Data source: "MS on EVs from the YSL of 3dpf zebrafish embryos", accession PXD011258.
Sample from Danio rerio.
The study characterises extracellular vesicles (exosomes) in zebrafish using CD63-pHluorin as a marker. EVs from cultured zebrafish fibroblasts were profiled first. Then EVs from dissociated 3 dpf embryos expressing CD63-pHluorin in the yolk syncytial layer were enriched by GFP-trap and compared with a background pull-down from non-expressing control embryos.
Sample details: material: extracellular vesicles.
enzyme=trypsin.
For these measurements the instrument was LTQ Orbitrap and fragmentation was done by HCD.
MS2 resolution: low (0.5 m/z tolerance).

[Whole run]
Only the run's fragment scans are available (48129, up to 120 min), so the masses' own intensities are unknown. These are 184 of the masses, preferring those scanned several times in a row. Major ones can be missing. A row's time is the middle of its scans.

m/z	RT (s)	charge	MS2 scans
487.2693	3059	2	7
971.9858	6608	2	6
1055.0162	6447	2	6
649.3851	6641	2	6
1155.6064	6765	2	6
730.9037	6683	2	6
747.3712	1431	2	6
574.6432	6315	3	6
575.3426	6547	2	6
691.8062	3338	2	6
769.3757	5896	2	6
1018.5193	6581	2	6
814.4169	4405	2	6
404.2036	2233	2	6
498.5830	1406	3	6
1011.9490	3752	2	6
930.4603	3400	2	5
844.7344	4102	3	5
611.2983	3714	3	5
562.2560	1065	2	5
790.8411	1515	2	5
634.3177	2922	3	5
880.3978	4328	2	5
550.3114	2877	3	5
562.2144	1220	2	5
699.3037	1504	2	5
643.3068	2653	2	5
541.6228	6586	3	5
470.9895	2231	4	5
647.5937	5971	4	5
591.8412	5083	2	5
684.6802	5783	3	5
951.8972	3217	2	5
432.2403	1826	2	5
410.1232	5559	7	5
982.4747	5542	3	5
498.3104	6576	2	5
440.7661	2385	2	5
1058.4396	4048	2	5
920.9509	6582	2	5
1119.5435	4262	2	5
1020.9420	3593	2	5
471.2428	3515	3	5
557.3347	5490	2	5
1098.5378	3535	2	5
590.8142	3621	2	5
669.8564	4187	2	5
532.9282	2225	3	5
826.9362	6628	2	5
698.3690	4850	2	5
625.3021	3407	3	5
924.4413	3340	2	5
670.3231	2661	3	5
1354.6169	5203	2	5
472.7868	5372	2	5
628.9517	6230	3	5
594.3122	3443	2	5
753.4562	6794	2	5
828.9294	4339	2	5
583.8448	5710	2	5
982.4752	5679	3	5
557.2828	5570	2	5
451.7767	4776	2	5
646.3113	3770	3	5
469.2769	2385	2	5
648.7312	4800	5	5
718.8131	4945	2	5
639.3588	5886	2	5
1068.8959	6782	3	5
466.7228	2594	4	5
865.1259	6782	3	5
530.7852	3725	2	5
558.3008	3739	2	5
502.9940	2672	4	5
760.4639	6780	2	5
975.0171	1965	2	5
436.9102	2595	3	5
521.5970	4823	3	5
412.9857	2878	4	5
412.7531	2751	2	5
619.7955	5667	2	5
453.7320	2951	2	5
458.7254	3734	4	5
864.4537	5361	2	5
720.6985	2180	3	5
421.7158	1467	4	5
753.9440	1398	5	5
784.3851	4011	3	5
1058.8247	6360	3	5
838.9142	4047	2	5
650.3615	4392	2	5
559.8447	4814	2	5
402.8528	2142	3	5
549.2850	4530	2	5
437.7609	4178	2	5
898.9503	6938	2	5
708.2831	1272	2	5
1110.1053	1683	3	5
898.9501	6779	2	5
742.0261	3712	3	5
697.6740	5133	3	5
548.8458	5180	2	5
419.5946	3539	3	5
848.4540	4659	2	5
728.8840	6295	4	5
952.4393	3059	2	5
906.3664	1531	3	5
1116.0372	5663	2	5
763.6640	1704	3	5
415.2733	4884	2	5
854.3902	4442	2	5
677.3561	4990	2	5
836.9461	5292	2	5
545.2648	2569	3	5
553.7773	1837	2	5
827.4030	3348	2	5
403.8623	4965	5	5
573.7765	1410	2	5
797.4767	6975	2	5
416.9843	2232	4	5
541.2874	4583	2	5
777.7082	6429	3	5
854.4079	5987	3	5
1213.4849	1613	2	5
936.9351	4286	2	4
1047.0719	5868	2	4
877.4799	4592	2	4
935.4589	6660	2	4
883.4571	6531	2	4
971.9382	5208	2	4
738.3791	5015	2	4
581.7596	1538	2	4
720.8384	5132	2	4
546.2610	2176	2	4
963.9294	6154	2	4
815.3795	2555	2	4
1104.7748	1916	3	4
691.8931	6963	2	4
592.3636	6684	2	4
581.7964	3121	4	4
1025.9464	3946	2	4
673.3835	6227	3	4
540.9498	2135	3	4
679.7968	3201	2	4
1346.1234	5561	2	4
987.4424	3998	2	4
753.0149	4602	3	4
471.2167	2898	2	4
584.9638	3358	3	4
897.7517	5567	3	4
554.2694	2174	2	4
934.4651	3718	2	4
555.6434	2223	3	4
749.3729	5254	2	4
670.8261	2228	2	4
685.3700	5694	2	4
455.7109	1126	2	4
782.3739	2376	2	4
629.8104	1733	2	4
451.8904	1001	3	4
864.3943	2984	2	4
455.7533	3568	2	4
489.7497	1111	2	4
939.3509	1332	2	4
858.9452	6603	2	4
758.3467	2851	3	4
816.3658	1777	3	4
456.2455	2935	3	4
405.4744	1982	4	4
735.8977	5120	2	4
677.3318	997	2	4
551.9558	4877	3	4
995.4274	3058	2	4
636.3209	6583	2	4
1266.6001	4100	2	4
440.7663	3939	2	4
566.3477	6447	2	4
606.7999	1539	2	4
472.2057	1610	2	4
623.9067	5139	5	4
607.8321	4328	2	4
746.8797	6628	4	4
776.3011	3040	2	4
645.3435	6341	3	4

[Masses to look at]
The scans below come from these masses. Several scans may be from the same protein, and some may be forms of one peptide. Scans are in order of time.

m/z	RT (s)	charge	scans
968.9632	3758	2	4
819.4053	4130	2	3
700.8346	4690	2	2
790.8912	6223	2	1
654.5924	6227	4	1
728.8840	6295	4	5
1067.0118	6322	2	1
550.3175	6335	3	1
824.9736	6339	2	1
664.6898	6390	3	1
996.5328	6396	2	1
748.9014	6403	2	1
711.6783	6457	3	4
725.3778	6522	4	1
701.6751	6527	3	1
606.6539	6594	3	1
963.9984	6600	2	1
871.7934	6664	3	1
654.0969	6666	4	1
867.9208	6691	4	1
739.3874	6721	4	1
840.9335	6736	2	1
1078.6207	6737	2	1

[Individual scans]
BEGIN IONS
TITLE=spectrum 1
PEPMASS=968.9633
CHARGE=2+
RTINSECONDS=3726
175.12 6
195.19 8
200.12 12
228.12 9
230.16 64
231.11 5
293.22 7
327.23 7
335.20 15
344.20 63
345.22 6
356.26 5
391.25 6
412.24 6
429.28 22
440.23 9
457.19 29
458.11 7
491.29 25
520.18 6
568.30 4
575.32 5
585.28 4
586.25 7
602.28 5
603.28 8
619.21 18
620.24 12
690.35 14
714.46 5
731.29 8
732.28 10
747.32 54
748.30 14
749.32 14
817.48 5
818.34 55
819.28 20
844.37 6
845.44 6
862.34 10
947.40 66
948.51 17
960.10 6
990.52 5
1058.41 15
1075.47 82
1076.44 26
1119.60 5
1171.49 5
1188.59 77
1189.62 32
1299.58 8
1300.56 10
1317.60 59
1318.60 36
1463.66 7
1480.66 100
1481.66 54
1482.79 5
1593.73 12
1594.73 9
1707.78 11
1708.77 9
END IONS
Fragment assignments: y1 +R = 175.12; y2 +C[Carbamidomethyl] = 335.20; y4 +GV = 491.29; y5 +Q = 619.21; y6 +A = 690.35; y7 +G = 747.32; y8 +A = 818.34; y9 +E = 947.40; y10 +Q = 1075.47; y11 +L = 1188.59; y12 +E = 1317.60; y13 +Y = 1480.66; y14 +I = 1593.73; y15 +N = 1707.78; b2 +TQ = 230.16; b3 +N = 344.20; b4 +I = 457.19; b5 +Y = 620.24; b6 +E = 749.32; b7 +L = 862.34; b8 +Q = 990.52; b9 +E = 1119.60; y10-NH3 = 1058.41; y11-NH3 = 1171.49; y12-H2O = 1299.58; y13-NH3 = 1463.66; b3-NH3 = 327.23; b4-NH3 = 440.23; b5-NH3 = 603.28; b6-H2O = 731.29; b6-NH3 = 732.28; b7-H2O = 844.37; a4 = 429.28; b12-H2O or y12-NH3 = 1300.56; prec-H2O(2+) = 960.10; b4 isotope = 458.11; y7 isotope = 748.30; y8 isotope = 819.28; y9 isotope = 948.51; y10 isotope = 1076.44; y11 isotope = 1189.62; y13 isotope = 1481.66; y14 isotope = 1594.73; y15 isotope = 1708.77
Plausible peptides: {"TQNIYELQEAGAQGVC[Carbamidomethyl]R": "99%"}

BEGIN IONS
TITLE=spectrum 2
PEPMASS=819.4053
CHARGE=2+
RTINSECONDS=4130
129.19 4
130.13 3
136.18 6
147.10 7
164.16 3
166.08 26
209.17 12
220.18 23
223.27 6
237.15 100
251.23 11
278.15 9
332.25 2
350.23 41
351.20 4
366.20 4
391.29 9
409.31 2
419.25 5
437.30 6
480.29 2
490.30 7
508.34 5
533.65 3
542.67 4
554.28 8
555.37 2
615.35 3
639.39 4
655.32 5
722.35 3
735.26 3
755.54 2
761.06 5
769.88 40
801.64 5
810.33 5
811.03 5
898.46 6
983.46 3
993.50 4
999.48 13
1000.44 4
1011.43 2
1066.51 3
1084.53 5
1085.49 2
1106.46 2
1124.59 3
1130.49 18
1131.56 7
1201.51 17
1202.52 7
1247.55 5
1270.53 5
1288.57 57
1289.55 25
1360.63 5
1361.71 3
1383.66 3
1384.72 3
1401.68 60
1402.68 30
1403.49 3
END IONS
Fragment assignments: y1 +K = 147.10; y2 +M = 278.15; y3 +L = 391.29; y4 +Y = 554.28; y5 +T = 655.32; y7 +EN = 898.46; y8 +T = 999.48; y9 +M = 1130.49; y10 +A = 1201.51; y11 +S = 1288.57; y12 +L = 1401.68; y13(2+) +H = 769.88; b2 +VH = 237.15; b3 +L = 350.23; b4 +S = 437.30; b5 +A = 508.34; b6 +M = 639.39; b9 +TEN = 983.46; b10 +T = 1084.53; b11 +Y = 1247.55; b12 +L = 1360.63; y1-H2O = 129.19; y11-H2O = 1270.53; y12-H2O = 1383.66; b2-NH3 = 220.18; b3-H2O = 332.25; b4-H2O = 419.25; b5-H2O = 490.30; b7-H2O = 722.35; b10-H2O = 1066.51; a2 = 209.17; a4 = 409.31; a5 = 480.29; Y immonium = 136.18; b3 isotope = 351.20; y4 isotope = 555.37; y8 isotope = 1000.44; b10 isotope = 1085.49; y9 isotope = 1131.56; y10 isotope = 1202.52; y11 isotope = 1289.55; b12 isotope = 1361.71; y12 isotope = 1402.68
Plausible peptides: {"VHLSAMTENTYLMK": "99%"}

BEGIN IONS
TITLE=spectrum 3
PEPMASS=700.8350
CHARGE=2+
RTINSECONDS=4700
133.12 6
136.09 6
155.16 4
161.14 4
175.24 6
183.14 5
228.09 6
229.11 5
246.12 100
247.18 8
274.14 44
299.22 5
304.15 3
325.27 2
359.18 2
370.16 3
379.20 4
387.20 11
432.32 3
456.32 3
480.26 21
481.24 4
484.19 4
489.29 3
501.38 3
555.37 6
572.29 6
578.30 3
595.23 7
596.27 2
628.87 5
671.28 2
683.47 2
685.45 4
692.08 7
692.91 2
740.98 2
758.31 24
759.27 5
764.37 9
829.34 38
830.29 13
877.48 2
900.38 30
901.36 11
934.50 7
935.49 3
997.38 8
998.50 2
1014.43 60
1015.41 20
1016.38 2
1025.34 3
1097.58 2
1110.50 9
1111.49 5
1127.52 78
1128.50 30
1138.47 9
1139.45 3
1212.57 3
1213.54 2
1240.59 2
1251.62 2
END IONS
Fragment assignments: y1 +R = 175.24; y3 +GF = 379.20; y4 +T = 480.26; y5 +D = 595.23; y6 +Y = 758.31; y7 +A = 829.34; y8 +A = 900.38; y9 +N = 1014.43; y10 +L = 1127.52; y11 +I = 1240.59; b2 +C[Carbamidomethyl]I = 274.14; b3 +L = 387.20; b5 +NA = 572.29; y2-H2O = 304.15; y5-NH3 = 578.30; y9-NH3 = 997.38; y10-NH3 = 1110.50; b4-NH3 = 484.19; a1 = 133.12; a2 = 246.12; a3 = 359.18; Y immonium = 136.09; y4 isotope = 481.24; y5 isotope = 596.27; y6 isotope = 759.27; y7 isotope = 830.29; y8 isotope = 901.36; y9-NH3 isotope = 998.50; y9 isotope = 1015.41; y10-NH3 isotope = 1111.49; y10 isotope = 1128.50
Plausible peptides: {"C[Carbamidomethyl]ILNAAYDTGFR": "99%"}

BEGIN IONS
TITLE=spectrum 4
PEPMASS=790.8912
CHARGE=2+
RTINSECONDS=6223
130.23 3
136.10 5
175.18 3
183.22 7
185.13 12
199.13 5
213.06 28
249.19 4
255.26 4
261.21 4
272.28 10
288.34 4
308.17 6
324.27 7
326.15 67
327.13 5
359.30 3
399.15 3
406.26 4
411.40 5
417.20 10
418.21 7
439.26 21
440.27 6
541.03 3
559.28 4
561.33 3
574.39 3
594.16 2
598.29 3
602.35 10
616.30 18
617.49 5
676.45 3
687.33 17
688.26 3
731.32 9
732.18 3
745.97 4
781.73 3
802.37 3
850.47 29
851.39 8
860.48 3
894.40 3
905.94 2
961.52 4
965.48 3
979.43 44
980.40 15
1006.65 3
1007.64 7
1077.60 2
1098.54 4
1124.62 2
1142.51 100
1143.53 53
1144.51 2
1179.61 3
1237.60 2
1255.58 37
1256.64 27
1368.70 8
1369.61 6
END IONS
Fragment assignments: y1 +R = 175.18; y2 +P = 272.28; y4 +TW = 559.28; y5 +G = 616.30; y6 +A = 687.33; y7 +Y = 850.47; y8 +E = 979.43; y9 +Y = 1142.51; y10 +L = 1255.58; y11 +L = 1368.70; b2 +DP = 213.06; b3 +L = 326.15; b4 +L = 439.26; b5 +Y = 602.35; b6 +E = 731.32; b7 +Y = 894.40; b8 +A = 965.48; y5-H2O = 598.29; y8-H2O = 961.52; y9-H2O = 1124.62; y10-H2O = 1237.60; b3-H2O = 308.17; a2 = 185.13; a5 = 574.39; y7-H2O(2+) or y7-NH3(2+) = 417.20; Y immonium = 136.10; y5 isotope = 617.49; y6 isotope = 688.26; b6 isotope = 732.18; y7 isotope = 851.39; y8 isotope = 980.40; y9 isotope = 1143.53; y10 isotope = 1256.64; y11 isotope = 1369.61
Plausible peptides: {"DPLLYEYAGTWPR": "99%"}

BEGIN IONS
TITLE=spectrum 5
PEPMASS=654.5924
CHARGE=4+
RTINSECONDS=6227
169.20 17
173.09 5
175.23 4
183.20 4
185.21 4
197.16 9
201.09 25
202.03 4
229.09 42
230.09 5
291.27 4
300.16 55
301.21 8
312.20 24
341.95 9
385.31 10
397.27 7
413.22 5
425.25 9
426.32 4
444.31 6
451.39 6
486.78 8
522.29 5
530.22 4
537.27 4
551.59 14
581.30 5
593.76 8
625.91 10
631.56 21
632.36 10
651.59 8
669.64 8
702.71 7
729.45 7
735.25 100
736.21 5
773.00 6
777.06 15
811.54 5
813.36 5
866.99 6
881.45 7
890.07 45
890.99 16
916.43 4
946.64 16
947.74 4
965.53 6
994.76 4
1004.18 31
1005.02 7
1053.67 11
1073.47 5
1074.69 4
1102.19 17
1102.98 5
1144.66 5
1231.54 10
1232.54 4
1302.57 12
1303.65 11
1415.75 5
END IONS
Fragment assignments: y1 +R = 175.23; y4 +AVV = 444.31; y5 +H = 581.30; y5(2+) = 291.27; y6(2+) +T = 341.95; y7 +E = 811.54; y9 +S[Formyl]F = 1073.47; y9(2+) = 537.27; y10 +A = 1144.66; y11 +S = 1231.54; y12 +A = 1302.57; y12(2+) = 651.59; y13 +I = 1415.75; y14(2+) +H = 777.06; y16(2+) +PE = 890.07; y16(3+) = 593.76; y17(2+) +L = 946.64; y17(3+) = 631.56; y18(2+) +D = 1004.18; y18(3+) = 669.64; y19(2+) +V = 1053.67; y20(2+) +P = 1102.19; y20(3+) = 735.25; b2 +VE = 229.09; b3 +A = 300.16; b4 +L = 413.22; b9-H2O = 916.43; a2 = 201.09; a4 = 385.31; y11 isotope = 1232.54; y12 isotope = 1303.65
Plausible peptides: {"VEALPVDLPEHIASAS[Formyl]FETHAVVR": "85%"}

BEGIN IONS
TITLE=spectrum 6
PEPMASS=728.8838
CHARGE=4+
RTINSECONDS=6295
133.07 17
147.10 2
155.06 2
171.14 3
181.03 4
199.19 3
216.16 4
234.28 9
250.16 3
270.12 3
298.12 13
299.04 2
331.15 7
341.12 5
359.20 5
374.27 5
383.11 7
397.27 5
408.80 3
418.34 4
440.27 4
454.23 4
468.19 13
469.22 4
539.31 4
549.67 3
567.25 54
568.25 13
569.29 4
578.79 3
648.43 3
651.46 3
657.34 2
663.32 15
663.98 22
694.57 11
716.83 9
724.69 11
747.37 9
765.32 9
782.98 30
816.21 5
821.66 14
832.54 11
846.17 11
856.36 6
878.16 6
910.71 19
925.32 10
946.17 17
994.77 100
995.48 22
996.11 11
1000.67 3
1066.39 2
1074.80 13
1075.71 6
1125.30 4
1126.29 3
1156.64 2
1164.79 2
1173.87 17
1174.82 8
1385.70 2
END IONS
Fragment assignments: y1 +K = 147.10; y2 +S = 234.28; y4 +AI = 418.34; y8 = 832.54; y20(2+) = 1125.30; y21(2+) +P = 1173.87; y21(3+) = 782.98; b2 +HC[Carbamidomethyl] = 298.12; b3 +V = 397.27; b3(2+) = 199.19; b4 +A = 468.19; b5 +V = 567.25; b18(3+) = 694.57; y2-H2O = 216.16; a2 = 270.12; a5 = 539.31; prec-H2O(4+) = 724.69; b4 isotope = 469.22; b5 isotope = 568.25
Plausible peptides: {"HC[Carbamidomethyl]VAVPSC[Carbamidomethyl]PAELLK[Acetyl]PIHEITAEAISK": "60%"}

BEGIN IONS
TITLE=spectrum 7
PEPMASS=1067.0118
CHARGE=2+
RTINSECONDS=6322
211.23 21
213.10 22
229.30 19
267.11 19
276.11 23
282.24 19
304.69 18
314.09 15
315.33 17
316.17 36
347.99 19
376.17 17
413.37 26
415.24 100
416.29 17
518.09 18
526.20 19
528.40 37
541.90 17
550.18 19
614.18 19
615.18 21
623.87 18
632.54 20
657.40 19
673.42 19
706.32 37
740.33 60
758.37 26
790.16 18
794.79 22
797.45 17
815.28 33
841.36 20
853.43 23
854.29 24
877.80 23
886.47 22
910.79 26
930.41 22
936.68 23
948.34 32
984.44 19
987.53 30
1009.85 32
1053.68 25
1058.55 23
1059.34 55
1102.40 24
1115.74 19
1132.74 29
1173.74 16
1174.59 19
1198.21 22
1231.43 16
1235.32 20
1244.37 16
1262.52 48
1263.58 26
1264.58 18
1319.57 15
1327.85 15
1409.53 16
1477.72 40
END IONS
Fragment assignments: y2 +EK = 276.11; y3 +H = 413.37; y5 +AM = 615.18; y7 +SL = 815.28; y8 +A = 886.47; y9 +T = 987.53; y11 +QM[Oxidation] = 1262.52; b2 +[Acetyl]-VS = 229.30; b4 +AD = 415.24; b5 +L = 528.40; b6 +E = 657.40; b7 +T = 758.37; y4-H2O = 526.20; y7-H2O = 797.45; b2-H2O = 211.23; b3-H2O = 282.24; b7-H2O = 740.33; b8-H2O = 853.43; b4 isotope = 416.29; y11 isotope = 1263.58
Plausible peptides: {"[Acetyl]-VSADLETIQM[Oxidation]TASLAMHEK": "90%"}

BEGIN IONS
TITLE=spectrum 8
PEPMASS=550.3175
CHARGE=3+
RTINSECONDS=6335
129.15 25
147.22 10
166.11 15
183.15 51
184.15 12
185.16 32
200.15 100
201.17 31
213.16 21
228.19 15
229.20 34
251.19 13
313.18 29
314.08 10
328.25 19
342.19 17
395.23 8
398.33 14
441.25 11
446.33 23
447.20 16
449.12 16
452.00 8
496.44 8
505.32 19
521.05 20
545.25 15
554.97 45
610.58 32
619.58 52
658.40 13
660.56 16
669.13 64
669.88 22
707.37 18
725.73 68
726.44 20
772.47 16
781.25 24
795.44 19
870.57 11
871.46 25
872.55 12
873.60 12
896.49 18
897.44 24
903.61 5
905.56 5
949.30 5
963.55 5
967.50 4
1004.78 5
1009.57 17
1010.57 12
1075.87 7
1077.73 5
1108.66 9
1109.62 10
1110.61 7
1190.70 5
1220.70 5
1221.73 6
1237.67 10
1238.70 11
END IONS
Fragment assignments: y1 +K = 147.22; y4 +ANN = 446.33; y5 +V = 545.25; y6 +L = 658.40; y7 +H = 795.44; y7(2+) = 398.33; y8 +T = 896.49; y8(2+) = 449.12; y9 +L = 1009.57; y9(2+) = 505.32; y10 +V = 1108.66; y10(2+) = 554.97; y11 +E = 1237.67; y11(2+) = 619.58; y12(2+) +V = 669.13; y13(2+) +I = 725.73; b2 +AQ = 200.15; b3 +I = 313.18; y1-H2O = 129.15; y11-NH3 = 1220.70; y11-H2O(2+) = 610.58; b2-NH3 = 183.15; b4-NH3 = 395.23; a9 = 963.55; b9(2+) or y9-H2O(2+) = 496.44; y9 isotope = 1010.57
Plausible peptides: {"AQIVEVLTHLVANNK": "99%"}

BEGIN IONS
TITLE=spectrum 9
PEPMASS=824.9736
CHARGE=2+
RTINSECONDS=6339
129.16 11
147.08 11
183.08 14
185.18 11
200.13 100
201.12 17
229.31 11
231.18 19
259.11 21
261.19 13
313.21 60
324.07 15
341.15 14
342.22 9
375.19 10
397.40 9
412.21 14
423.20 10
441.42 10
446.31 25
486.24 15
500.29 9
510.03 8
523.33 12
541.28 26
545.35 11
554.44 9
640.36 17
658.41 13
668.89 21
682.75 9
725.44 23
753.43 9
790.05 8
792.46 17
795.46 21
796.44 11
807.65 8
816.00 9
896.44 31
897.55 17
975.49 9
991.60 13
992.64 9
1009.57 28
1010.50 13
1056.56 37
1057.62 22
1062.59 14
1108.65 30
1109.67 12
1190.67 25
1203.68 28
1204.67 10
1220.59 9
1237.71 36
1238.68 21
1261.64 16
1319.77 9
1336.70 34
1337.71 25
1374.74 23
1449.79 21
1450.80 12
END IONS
The same neutral mass as scan 8, at another charge and at about the same time. Shared peaks include that scan's y5, y6, y7, y8, y9, y10, y11 and y12(2+).
Fragment assignments: y1 +K = 147.08; y2 +N = 261.19; y3 +N = 375.19; y4 +A = 446.31; y5 +V = 545.35; y6 +L = 658.41; y7 +H = 795.46; y8 +T = 896.44; y9 +L = 1009.57; y10 +V = 1108.65; y11 +E = 1237.71; y12 +V = 1336.70; y12(2+) = 668.89; y13 +I = 1449.79; b2 +AQ = 200.13; b3 +I = 313.21; b4 +V = 412.21; b5 +E = 541.28; b6 +V = 640.36; b7 +L = 753.43; b9 +TH = 991.60; b11 +LV = 1203.68; y1-H2O = 129.16; y12-NH3 = 1319.77; b2-NH3 = 183.08; b5-H2O = 523.33; y13(2+) or a7 = 725.44; prec-H2O(2+) = 816.00; y7 isotope = 796.44; y8 isotope = 897.55; b9 isotope = 992.64; y9 isotope = 1010.50; y10 isotope = 1109.67; b11 isotope = 1204.67; y11 isotope = 1238.68; y12 isotope = 1337.71; y13 isotope = 1450.80
Plausible peptides: {"AQIVEVLTHLVANNK": "99%"}

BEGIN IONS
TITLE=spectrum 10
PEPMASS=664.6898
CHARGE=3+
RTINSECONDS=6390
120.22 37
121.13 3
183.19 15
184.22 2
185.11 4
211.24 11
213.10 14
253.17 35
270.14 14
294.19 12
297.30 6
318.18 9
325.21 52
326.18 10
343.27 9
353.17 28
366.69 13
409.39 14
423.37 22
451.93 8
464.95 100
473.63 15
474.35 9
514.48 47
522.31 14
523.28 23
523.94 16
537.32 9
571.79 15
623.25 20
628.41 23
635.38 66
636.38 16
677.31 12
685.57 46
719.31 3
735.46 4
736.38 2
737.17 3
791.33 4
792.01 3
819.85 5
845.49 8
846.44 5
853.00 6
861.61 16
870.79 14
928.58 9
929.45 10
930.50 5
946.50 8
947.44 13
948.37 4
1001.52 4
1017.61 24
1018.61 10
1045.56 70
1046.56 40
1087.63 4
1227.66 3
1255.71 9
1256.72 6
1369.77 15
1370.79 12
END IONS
Fragment assignments: y2 +FS = 253.17; y6 = 623.25; y9 +PIN = 947.44; b4 = 522.31; b5 +L = 635.38; b5(2+) = 318.18; b6(2+) +P = 366.69; b7 +I = 845.49; b7(2+) = 423.37; b8 +T = 946.50; b9 +V = 1045.56; b9(2+) = 523.28; b10(2+) +P = 571.79; b11 +I = 1255.71; b11(2+) = 628.41; b12 +N = 1369.77; b12(2+) = 685.57; b14(2+) +PD = 791.33; b15(2+) +G = 819.85; b16(2+) +T = 870.79; y7-H2O = 719.31; b8-H2O = 928.58; b9-H2O(2+) = 514.48; y9-H2O or b8-NH3 = 929.45; F immonium = 120.22; b5 isotope = 636.38; b7 isotope = 846.44; y9 isotope = 948.37; b11 isotope = 1256.72; b12 isotope = 1370.79
Plausible peptides: {"RDIHLPITVPINPDGTFS": "99%"}

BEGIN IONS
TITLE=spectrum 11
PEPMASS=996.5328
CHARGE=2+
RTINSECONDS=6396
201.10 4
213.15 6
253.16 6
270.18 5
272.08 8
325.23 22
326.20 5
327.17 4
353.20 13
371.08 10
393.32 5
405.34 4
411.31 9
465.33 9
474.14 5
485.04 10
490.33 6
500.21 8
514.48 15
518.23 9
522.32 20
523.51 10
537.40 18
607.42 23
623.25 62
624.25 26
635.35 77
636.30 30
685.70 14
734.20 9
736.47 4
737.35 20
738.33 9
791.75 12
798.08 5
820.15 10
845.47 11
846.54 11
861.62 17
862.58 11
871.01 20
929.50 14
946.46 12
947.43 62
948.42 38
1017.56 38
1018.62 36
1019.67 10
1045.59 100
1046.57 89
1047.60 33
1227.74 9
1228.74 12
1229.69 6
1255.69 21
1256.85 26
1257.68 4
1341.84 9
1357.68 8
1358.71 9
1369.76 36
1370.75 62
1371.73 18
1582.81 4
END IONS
Same neutral mass as scan 10, in a different charge state and at about the same time. Recurring here: that scan's b8, b9, b11, b12, b15(2+), y2, y6 and y9.
Fragment assignments: y2 +FS = 253.16; y4 +GT = 411.31; y6 +PD = 623.25; y7 +N = 737.35; y9 +PI = 947.43; y13 = 1357.68; b2 +RD = 272.08; b4 +IH = 522.32; b5 +L = 635.35; b7 +PI = 845.47; b8 +T = 946.46; b9 +V = 1045.59; b11 +PI = 1255.69; b12 +N = 1369.76; b13(2+) +P = 734.20; b15(2+) +DG = 820.15; b8-NH3 = 929.50; a5 = 607.42; a9 = 1017.56; a11 = 1227.74; b4 isotope = 523.51; y6 isotope = 624.25; b5 isotope = 636.30; y7 isotope = 738.33; y9 isotope = 948.42
Plausible peptides: {"RDIHLPITVPINPDGTFS": "99%"}

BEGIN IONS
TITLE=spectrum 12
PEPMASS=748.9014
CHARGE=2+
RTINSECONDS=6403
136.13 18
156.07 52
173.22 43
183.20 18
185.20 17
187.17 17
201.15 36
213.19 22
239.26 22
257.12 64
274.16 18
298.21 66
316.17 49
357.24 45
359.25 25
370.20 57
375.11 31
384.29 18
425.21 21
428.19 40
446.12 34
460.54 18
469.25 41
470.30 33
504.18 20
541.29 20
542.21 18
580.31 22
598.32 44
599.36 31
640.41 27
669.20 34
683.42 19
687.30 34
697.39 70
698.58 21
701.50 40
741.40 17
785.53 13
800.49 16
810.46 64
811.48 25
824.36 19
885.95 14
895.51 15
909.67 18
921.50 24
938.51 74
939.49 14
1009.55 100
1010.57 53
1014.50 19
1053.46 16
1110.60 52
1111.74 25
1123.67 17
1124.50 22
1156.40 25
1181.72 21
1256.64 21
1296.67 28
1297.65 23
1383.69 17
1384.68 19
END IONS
Fragment assignments: y1 +H = 156.07; y2 +T = 257.12; y3 +L = 370.20; y4 +V = 469.25; y5 +E = 598.32; y6 +V = 697.39; y7 +I = 810.46; y8 +Q = 938.51; y9 +A = 1009.55; y10 +T = 1110.60; y11 +A = 1181.72; y12 +D = 1296.67; y13 +S = 1383.69; b2 +IS = 201.15; b3 +D = 316.17; b7 = 687.30; b8 +I = 800.49; y5-H2O = 580.31; y8-NH3 = 921.50; y13-H2O(2+) = 683.42; b2-H2O = 183.20; b3-H2O = 298.21; b6-H2O = 541.29; a2 = 173.22; a4 = 359.25; y6 isotope = 698.58; y7 isotope = 811.48; y8 isotope = 939.49; y9 isotope = 1010.57; y10 isotope = 1111.74; y12 isotope = 1297.65
Plausible peptides: {"ISDATAQIVEVLTH": "99%"}

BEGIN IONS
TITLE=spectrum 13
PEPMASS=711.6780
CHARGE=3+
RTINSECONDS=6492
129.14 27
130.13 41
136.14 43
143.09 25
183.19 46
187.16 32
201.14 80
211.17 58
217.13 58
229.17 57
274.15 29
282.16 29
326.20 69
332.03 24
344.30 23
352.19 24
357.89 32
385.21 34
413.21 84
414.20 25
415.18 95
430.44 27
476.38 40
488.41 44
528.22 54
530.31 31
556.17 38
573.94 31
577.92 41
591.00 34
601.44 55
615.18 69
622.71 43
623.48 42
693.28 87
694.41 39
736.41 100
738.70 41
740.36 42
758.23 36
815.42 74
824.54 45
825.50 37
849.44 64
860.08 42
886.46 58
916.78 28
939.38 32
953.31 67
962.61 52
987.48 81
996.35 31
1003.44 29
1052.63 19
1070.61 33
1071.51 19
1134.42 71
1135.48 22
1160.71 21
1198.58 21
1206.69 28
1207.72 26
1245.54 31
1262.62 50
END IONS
Same neutral mass as scan 7, at another charge, but 3 min later. The peaks in common include that scan's b4, b5, y3, y5, y7, y8, y9 and y11.
Fragment assignments: y3 +HEK = 413.21; y5 +AM = 615.18; y7 +SL = 815.42; y8 +A = 886.46; y9 +T = 987.48; y10 +M[Oxidation] = 1134.42; y11 +Q = 1262.62; y13(2+) +TI = 738.70; y15(2+) +LE = 860.08; y17(2+) +AD = 953.31; y18(2+) +S = 996.35; b2 +[Acetyl]-VS = 229.17; b4 +AD = 415.18; b5 +L = 528.22; y1-H2O = 129.14; b3-H2O = 282.16; b7-H2O = 740.36; a2 = 201.14; b10(2+) or y15(3+) = 573.94; y3 isotope = 414.20; y10 isotope = 1135.48
Plausible peptides: {"[Acetyl]-VSADLETIQM[Oxidation]TASLAMHEK": "85%"}

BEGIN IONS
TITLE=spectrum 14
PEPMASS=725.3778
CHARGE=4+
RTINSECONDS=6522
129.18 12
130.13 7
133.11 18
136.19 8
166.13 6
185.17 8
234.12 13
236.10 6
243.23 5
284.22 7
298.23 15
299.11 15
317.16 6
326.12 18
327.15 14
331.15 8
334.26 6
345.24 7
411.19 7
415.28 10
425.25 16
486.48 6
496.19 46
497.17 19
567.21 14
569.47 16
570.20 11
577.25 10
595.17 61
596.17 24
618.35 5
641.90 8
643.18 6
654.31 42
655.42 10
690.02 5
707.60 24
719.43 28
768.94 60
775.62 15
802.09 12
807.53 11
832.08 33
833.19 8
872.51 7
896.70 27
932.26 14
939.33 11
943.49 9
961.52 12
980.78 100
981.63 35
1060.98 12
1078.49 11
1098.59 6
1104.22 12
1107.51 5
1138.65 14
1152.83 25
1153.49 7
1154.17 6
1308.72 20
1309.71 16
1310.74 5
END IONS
Fragment assignments: y2 +SK = 234.12; y6 = 618.35; y7 +T = 719.43; y9 +EI = 961.52; y10 +H = 1098.59; y12 +PI = 1308.72; y14(2+) +LK = 775.62; y15(2+) +L = 832.08; y16(2+) +E = 896.70; y17(2+) +A = 932.26; y18(2+) +P = 980.78; y18(3+) = 654.31; y19(2+) +C[Carbamidomethyl] = 1060.98; y19(3+) = 707.60; y20(2+) +S = 1104.22; y21(2+) +P = 1152.83; y21(3+) = 768.94; y22(3+) +V = 802.09; b1 +[Formyl]-H = 166.13; b2 +C[Carbamidomethyl] = 326.12; b3 +V = 425.25; b4 +A = 496.19; b5 +V = 595.17; b8 +PSC[Carbamidomethyl] = 939.33; b10 +PA = 1107.51; y1-H2O = 129.18; y9-H2O = 943.49; b5-H2O = 577.25; b5(2+) or a2 = 298.23; b4 isotope = 497.17; b5 isotope = 596.17; y12 isotope = 1309.71
Plausible peptides: {"[Formyl]-HC[Carbamidomethyl]VAVPSC[Carbamidomethyl]PAELLKPIHEITAEAISK": "85%"}

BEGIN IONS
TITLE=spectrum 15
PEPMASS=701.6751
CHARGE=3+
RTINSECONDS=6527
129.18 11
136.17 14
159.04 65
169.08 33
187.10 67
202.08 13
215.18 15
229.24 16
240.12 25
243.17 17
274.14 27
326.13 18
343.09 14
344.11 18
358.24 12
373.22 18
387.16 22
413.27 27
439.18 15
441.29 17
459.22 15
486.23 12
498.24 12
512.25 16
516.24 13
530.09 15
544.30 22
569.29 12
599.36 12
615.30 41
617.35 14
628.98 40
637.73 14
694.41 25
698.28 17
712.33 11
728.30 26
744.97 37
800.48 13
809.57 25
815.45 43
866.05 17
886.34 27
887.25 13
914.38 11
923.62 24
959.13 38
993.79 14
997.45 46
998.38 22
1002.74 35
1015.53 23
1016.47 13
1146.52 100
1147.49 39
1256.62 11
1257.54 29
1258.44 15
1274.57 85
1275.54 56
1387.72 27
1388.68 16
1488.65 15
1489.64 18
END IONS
Against scan 7, the neutral mass is about 30.01 Da lighter. Recurring here: that scan's y3, y7 and y8.
Fragment assignments: y3 +HEK = 413.27; y4 +M = 544.30; y6 +LA = 728.30; y7 +S = 815.45; y8 +A = 886.34; y9 +T[Formyl] = 1015.53; y10 +M = 1146.52; y11 +Q = 1274.57; y11(2+) = 637.73; y12 +I = 1387.72; y12(2+) = 694.41; y14(2+) +ET = 809.57; y15(2+) +L = 866.05; y16(2+) +D = 923.62; y17(2+) +A = 959.13; y18(2+) +S = 1002.74; b2 +VS = 187.10; b4 +AD = 373.22; b5 +L = 486.23; y1-H2O = 129.18; y11-H2O = 1256.62; y11-NH3 = 1257.54; y11-H2O(2+) = 628.98; y14-H2O(2+) = 800.48; b2-H2O = 169.08; b3-H2O = 240.12; b7-H2O = 698.28; a2 = 159.04; y5 or b6 = 615.30; y13(2+) or b14(2+) = 744.97; b17(2+) or y16-H2O(2+) = 914.38; y13 or b14 = 1488.65; y8 isotope = 887.25; y9 isotope = 1016.47; y10 isotope = 1147.49; y11-NH3 isotope = 1258.44; y11 isotope = 1275.54; y12 isotope = 1388.68
Plausible peptides: {"VSADLETIQMT[Formyl]ASLAMHEK": "85%"}

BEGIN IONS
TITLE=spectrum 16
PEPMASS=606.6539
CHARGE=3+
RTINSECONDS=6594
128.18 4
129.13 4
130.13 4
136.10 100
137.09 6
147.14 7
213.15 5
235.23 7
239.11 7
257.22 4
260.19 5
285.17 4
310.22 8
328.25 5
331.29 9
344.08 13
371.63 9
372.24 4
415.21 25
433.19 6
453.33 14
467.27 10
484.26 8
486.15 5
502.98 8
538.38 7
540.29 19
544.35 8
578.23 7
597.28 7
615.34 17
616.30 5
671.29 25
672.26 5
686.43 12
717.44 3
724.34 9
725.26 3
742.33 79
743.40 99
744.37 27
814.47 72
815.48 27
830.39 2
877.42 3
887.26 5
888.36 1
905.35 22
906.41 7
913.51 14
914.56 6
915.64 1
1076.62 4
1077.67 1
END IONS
Fragment assignments: y1 +K = 147.14; y2 +I = 260.19; y3 +A = 331.29; y5 +NV = 544.35; y6 +A = 615.34; y7 +A = 686.43; y8 +G = 743.40; y8(2+) = 372.24; y9 +A = 814.47; y10 +V = 913.51; y11 +Y = 1076.62; b2 +[Acetyl]-IT = 257.22; b3 +A = 328.25; b5 +PD = 540.29; b6 +M = 671.29; b7 +A = 742.33; b7(2+) = 371.63; b8 +Y = 905.35; b8(2+) = 453.33; b9(2+) +V = 502.98; b10(2+) +A = 538.38; y6-H2O = 597.28; b2-H2O = 239.11; b3-H2O = 310.22; b7-H2O = 724.34; a1 = 128.18; a8 = 877.42; Y immonium = 136.10; y6 isotope = 616.30; b6 isotope = 672.26; b7-H2O isotope = 725.26; y9 isotope = 815.48; b8 isotope = 906.41; y10 isotope = 914.56; y11 isotope = 1077.67
Plausible peptides: {"[Acetyl]-ITAPDMAYVAGAANVAIK": "85%"}

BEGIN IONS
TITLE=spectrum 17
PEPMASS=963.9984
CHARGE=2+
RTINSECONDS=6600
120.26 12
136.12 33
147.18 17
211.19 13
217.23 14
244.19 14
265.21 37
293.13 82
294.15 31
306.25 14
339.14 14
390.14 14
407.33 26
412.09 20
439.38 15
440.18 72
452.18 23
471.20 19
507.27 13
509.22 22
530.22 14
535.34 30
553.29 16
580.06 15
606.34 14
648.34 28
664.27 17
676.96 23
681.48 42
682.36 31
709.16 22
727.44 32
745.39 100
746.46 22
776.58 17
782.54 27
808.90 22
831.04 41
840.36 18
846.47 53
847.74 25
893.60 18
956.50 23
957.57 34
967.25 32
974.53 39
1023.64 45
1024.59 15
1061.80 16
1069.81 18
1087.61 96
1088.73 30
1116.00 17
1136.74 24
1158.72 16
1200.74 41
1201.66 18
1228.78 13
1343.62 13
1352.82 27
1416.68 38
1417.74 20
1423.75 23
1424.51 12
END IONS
Fragment assignments: y1 +K = 147.18; y2 +M[Oxidation] = 294.15; y3 +L = 407.33; y4 +Q = 535.34; y5 +I = 648.34; y6 +P = 745.39; y7 +T = 846.47; y8 +Q = 974.53; y9 +L = 1087.61; y10 +I = 1200.74; y12 +SE = 1416.68; b2 +YE = 293.13; b3 +F = 440.18; b7 = 840.36; y3-NH3 = 390.14; y6-H2O = 727.44; y8-H2O = 956.50; a2 = 265.21; a3 = 412.09; y12(2+) or b6-H2O = 709.16; y6 isotope = 746.46; y9 isotope = 1088.73; y10 isotope = 1201.66; y12 isotope = 1417.74
Plausible peptides: {"YEFASEILQTPIQLM[Oxidation]K": "50%", "YEFASEILQTPLQLM[Oxidation]K": "50%"}

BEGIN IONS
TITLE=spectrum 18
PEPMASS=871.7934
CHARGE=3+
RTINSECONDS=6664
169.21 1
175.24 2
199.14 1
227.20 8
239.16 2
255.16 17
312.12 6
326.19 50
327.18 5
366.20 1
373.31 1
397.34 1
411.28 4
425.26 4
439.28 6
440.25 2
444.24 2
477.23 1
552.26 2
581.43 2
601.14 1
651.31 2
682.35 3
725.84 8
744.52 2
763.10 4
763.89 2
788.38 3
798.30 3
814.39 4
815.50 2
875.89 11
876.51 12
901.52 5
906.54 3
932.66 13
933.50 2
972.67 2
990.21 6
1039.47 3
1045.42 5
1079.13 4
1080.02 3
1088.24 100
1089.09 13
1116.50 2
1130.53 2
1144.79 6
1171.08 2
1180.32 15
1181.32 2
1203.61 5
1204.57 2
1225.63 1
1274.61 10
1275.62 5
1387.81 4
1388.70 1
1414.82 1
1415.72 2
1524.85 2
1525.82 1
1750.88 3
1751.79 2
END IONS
Against scan 5, this peptide measures about 1.98 Da lighter. The peaks in common include scan 5's y1, y4 and y5.
Fragment assignments: y1 +R = 175.24; y4 +AVV = 444.24; y5 +H = 581.43; y6 +T = 682.35; y9 +SFE = 1045.42; y11 +SA = 1203.61; y12 +A = 1274.61; y13 +I = 1387.81; y14 +H = 1524.85; y14(2+) = 763.10; y16 +PE = 1750.88; y16(2+) = 875.89; y17(2+) +L = 932.66; y18(2+) +D = 990.21; y19(2+) +V = 1039.47; y20(2+) +P = 1088.24; y20(3+) = 725.84; y21(2+) +L = 1144.79; y22(2+) +A = 1180.32; b2 +[Delta:H(2)C(2)]-VE = 255.16; b3 +A = 326.19; b4 +L = 439.28; y20-H2O(2+) = 1079.13; a2 = 227.20; a4 = 411.28; b4 isotope = 440.25; y11 isotope = 1204.57; y12 isotope = 1275.62; y13 isotope = 1388.70; y14 isotope = 1525.82; y16 isotope = 1751.79
Plausible peptides: {"[Delta:H(2)C(2)]-VEALPVDLPEHIASASFETHAVVR": "85%"}

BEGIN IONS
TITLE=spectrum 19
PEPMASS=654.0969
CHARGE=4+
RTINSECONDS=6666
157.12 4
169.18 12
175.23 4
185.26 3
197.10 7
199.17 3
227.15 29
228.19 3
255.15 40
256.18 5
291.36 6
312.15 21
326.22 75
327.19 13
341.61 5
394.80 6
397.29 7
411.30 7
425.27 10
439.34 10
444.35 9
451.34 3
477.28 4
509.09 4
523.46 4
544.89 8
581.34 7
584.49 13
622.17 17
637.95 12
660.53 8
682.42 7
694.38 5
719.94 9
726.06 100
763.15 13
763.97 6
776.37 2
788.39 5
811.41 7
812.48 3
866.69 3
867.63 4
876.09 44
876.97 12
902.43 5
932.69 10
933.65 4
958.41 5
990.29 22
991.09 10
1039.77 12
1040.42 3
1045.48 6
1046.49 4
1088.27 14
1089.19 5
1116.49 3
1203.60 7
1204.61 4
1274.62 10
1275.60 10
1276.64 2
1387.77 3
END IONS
The same neutral mass as scan 18, in a different charge state and at about the same time. The peaks in common include that scan's y13, y14(2+), y16(2+), y17(2+), y18(2+), y19(2+), y20(2+) and y20(3+).
Fragment assignments: y1 +R = 175.23; y4 +AVV = 444.35; y5 +H = 581.34; y5(2+) = 291.36; y6 +T = 682.42; y7 +E = 811.41; y9 +SF = 1045.48; y9(2+) = 523.46; y10 +A = 1116.49; y11 +S = 1203.60; y12 +A = 1274.62; y12(2+) = 637.95; y13 +I = 1387.77; y13(2+) = 694.38; y14(2+) +H = 763.15; y16(2+) +PE = 876.09; y16(3+) = 584.49; y17(2+) +L = 932.69; y17(3+) = 622.17; y18(2+) +D = 990.29; y19(2+) +V = 1039.77; y20(2+) +P = 1088.27; y20(3+) = 726.06; b2 +[Delta:H(2)C(2)]-VE = 255.15; b3 +A = 326.22; b4 +L = 439.34; y1-H2O = 157.12; a2 = 227.15; a4 = 411.30; y7 isotope = 812.48; y9 isotope = 1046.49; y11 isotope = 1204.61; y12 isotope = 1275.60
Plausible peptides: {"[Delta:H(2)C(2)]-VEALPVDLPEHIASASFETHAVVR": "85%"}

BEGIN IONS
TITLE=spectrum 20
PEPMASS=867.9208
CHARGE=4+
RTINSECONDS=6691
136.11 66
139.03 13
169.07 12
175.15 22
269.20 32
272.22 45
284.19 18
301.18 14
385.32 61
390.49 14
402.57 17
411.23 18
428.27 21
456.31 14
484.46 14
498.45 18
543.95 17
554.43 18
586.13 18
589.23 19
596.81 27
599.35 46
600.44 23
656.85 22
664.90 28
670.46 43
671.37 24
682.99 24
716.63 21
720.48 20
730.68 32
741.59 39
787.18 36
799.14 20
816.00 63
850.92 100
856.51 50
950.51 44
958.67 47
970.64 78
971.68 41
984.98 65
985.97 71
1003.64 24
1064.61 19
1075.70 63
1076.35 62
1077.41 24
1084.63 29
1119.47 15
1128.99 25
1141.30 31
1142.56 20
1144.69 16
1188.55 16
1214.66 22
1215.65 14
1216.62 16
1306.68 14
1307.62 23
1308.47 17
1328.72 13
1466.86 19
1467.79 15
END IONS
Fragment assignments: y1 +R = 175.15; y2 +P = 272.22; y3 +L = 385.32; y4 +I = 498.45; y5 +T = 599.35; y6 +A = 670.46; y7 +A = 741.59; y8 +D = 856.51; y9 +N = 970.64; y11 +MI = 1214.66; b17-H2O(2+) = 958.67; Y immonium = 136.11; y5 isotope = 600.44; y6 isotope = 671.37; y9 isotope = 971.68; y11 isotope = 1215.65
Plausible peptides: {"AFH[Carbamidomethyl]MDYYHTPLMIGAAGSAYMINDAATILPR": "10%", "AFHM[Carbamidomethyl]DYYHTPLMIGAAGSAYMINDAATILPR": "10%", "[Carbamidomethyl]-AFHMDYYHTPLMIGAAGSAYMINDAATILPR": "10%"}

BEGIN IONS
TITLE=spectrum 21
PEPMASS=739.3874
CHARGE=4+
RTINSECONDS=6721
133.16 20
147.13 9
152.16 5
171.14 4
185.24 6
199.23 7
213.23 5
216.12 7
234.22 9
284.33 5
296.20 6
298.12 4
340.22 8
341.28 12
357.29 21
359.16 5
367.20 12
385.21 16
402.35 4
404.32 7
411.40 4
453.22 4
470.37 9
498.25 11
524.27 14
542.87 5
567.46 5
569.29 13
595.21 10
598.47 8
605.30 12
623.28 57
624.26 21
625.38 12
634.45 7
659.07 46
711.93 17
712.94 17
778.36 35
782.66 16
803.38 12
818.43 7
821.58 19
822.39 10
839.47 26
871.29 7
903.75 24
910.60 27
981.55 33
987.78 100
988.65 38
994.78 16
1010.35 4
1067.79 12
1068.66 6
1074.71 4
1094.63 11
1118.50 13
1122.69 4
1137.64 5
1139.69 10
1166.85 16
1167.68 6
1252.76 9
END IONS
Fragment assignments: y1 +K = 147.13; y2 +S = 234.22; y4 +AV = 404.32; y6 +TE = 634.45; y8 +IA = 818.43; y10(2+) +HE = 542.87; y14(2+) = 782.66; y15(2+) +L = 839.47; y16(2+) +E = 903.75; y18(2+) +PA = 987.78; y18(3+) = 659.07; y19(2+) +C[Carbamidomethyl] = 1067.79; y20(2+) +T = 1118.50; y21(2+) +P = 1166.85; y21(3+) = 778.36; b2 +[Acetyl]-HC[Carbamidomethyl] = 340.22; b3 +I = 453.22; b4 +A = 524.27; b5 +V = 623.28; b7 +PT = 821.58; b7(2+) = 411.40; b8 +C[Carbamidomethyl] = 981.55; y2-H2O = 216.12; b5-H2O = 605.30; b7-H2O = 803.38; a1 = 152.16; b5 isotope = 624.26; b7 isotope = 822.39
Plausible peptides: {"[Acetyl]-HC[Carbamidomethyl]IAVPTC[Carbamidomethyl]PAELLRPIHEIATEAVSK": "85%"}

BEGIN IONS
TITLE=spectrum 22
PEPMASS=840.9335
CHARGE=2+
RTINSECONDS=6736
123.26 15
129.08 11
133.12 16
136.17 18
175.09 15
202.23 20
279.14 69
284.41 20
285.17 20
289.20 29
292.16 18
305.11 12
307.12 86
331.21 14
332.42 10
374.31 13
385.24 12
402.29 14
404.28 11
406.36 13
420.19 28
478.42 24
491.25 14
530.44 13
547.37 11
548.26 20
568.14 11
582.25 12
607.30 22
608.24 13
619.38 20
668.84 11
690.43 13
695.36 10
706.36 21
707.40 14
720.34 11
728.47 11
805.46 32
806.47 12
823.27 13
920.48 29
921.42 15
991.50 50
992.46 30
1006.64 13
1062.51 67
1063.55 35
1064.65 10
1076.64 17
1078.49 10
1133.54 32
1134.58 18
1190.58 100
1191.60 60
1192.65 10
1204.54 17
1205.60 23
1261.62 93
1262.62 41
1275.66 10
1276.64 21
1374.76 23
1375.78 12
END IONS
Fragment assignments: y1 +R = 175.09; y3 +GV = 331.21; y5 +EF = 607.30; y6 +V = 706.36; y7 +V = 805.46; y8 +D = 920.48; y9 +A = 991.50; y10 +A = 1062.51; y11 +A = 1133.54; y12 +G = 1190.58; y13 +A = 1261.62; y14 +L = 1374.76; b2 +[Acetyl]-TY = 307.12; b3 +L = 420.19; b4 +A = 491.25; b5 +G = 548.26; b6 +A = 619.38; b7 +A = 690.43; a2 = 279.14; Y immonium = 136.17; y7 isotope = 806.47; y8 isotope = 921.42; y9 isotope = 992.46; y10 isotope = 1063.55; y11 isotope = 1134.58; y12 isotope = 1191.60; y13 isotope = 1262.62; y14 isotope = 1375.78
Plausible peptides: {"[Acetyl]-TYLAGAAADVVEFGVR": "80%"}

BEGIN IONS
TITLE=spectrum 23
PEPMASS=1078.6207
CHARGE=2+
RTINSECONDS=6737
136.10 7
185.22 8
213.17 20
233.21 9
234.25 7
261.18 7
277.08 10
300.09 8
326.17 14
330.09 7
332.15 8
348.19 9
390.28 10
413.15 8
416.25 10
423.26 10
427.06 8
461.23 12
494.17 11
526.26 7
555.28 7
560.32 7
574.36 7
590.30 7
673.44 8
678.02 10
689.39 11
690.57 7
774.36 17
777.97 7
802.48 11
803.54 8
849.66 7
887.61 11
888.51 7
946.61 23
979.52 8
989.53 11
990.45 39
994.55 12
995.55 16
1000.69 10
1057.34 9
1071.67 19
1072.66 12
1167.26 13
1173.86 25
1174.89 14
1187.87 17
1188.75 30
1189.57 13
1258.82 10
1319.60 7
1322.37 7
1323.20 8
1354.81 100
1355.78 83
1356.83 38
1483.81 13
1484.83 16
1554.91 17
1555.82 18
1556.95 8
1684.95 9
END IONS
Fragment assignments: y4 = 416.25; y8 = 774.36; y9 +I = 887.61; y10 +L = 1000.69; y11 +A = 1071.67; y14 +PSV = 1354.81; y14(2+) = 678.02; y15 +E = 1483.81; y16 +A = 1554.91; y16(2+) = 777.97; b2 +IV = 213.17; b3 +L = 326.17; b6 +FEA = 673.44; b7 +E = 802.48; a2 = 185.22; a5 = 574.36; y9 isotope = 888.51; y11 isotope = 1072.66; y14 isotope = 1355.78; y16 isotope = 1555.82
Plausible peptides: {"IVLFEAEPSVALISSLAGALR": "99%"}

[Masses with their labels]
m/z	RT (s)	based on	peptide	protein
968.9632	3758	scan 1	TQNIYELQEAGAQGVC[Carbamidomethyl]R	a variant or close relative of vtg1
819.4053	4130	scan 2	VHLSAMTENTYLMK	a variant or close relative of vtg1
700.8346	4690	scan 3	C[Carbamidomethyl]ILNAAYDTGFR	a variant or close relative of vtg1
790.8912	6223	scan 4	DPLLYEYAGTWPR	a variant or close relative of vtg1
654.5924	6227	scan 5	VEALPVDLPEHIASAS[Formyl]FETHAVVR	a variant or close relative of vtg1
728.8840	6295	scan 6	HC[Carbamidomethyl]VAVPSC[Carbamidomethyl]PAELLK[Acetyl]PIHEITAEAISK (uncertain)	a variant or close relative of vtg1, if the peptide is right
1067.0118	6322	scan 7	[Acetyl]-VSADLETIQM[Oxidation]TASLAMHEK	a variant or close relative of vtg1
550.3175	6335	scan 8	AQIVEVLTHLVANNK	a variant or close relative of vtg1
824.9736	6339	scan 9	AQIVEVLTHLVANNK	a variant or close relative of vtg1
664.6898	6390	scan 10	RDIHLPITVPINPDGTFS	a variant or close relative of vtg1
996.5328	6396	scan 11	RDIHLPITVPINPDGTFS	a variant or close relative of vtg1
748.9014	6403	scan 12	ISDATAQIVEVLTH	a variant or close relative of vtg1
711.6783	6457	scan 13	[Acetyl]-VSADLETIQM[Oxidation]TASLAMHEK	a variant or close relative of vtg1
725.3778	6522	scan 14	[Formyl]-HC[Carbamidomethyl]VAVPSC[Carbamidomethyl]PAELLKPIHEITAEAISK	a variant or close relative of vtg1
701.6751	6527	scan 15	VSADLETIQMT[Formyl]ASLAMHEK	a variant or close relative of vtg1
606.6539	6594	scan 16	[Acetyl]-ITAPDMAYVAGAANVAIK	a variant or close relative of vtg1
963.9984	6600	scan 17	YEFASEILQTPIQLM[Oxidation]K (I or L uncertain)	a variant or close relative of vtg1
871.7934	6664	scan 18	[Delta:H(2)C(2)]-VEALPVDLPEHIASASFETHAVVR	a variant or close relative of vtg1
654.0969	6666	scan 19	[Delta:H(2)C(2)]-VEALPVDLPEHIASASFETHAVVR	a variant or close relative of vtg1
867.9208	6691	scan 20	AFH[Carbamidomethyl]MDYYHTPLMIGAAGSAYMINDAATILPR (only a guess)	a variant or close relative of vtg1, if the peptide is right
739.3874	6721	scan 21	[Acetyl]-HC[Carbamidomethyl]IAVPTC[Carbamidomethyl]PAELLRPIHEIATEAVSK	a variant or close relative of vtg1
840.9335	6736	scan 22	[Acetyl]-TYLAGAAADVVEFGVR (uncertain)	a variant or close relative of vtg1, if the peptide is right
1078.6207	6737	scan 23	IVLFEAEPSVALISSLAGALR	a variant or close relative of vtg1

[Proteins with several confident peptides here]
- Scans 1, 2, 3, 4, 5, 7, 8, 9, 10, 11, 12, 13, 14, 15, 16, 17, 18, 19, 21 and 23: 14 peptides of Vitellogenin 1 (vtg1, Q1LWN2) or of its close relatives. Scans 6, 20 and 22 may belong here too.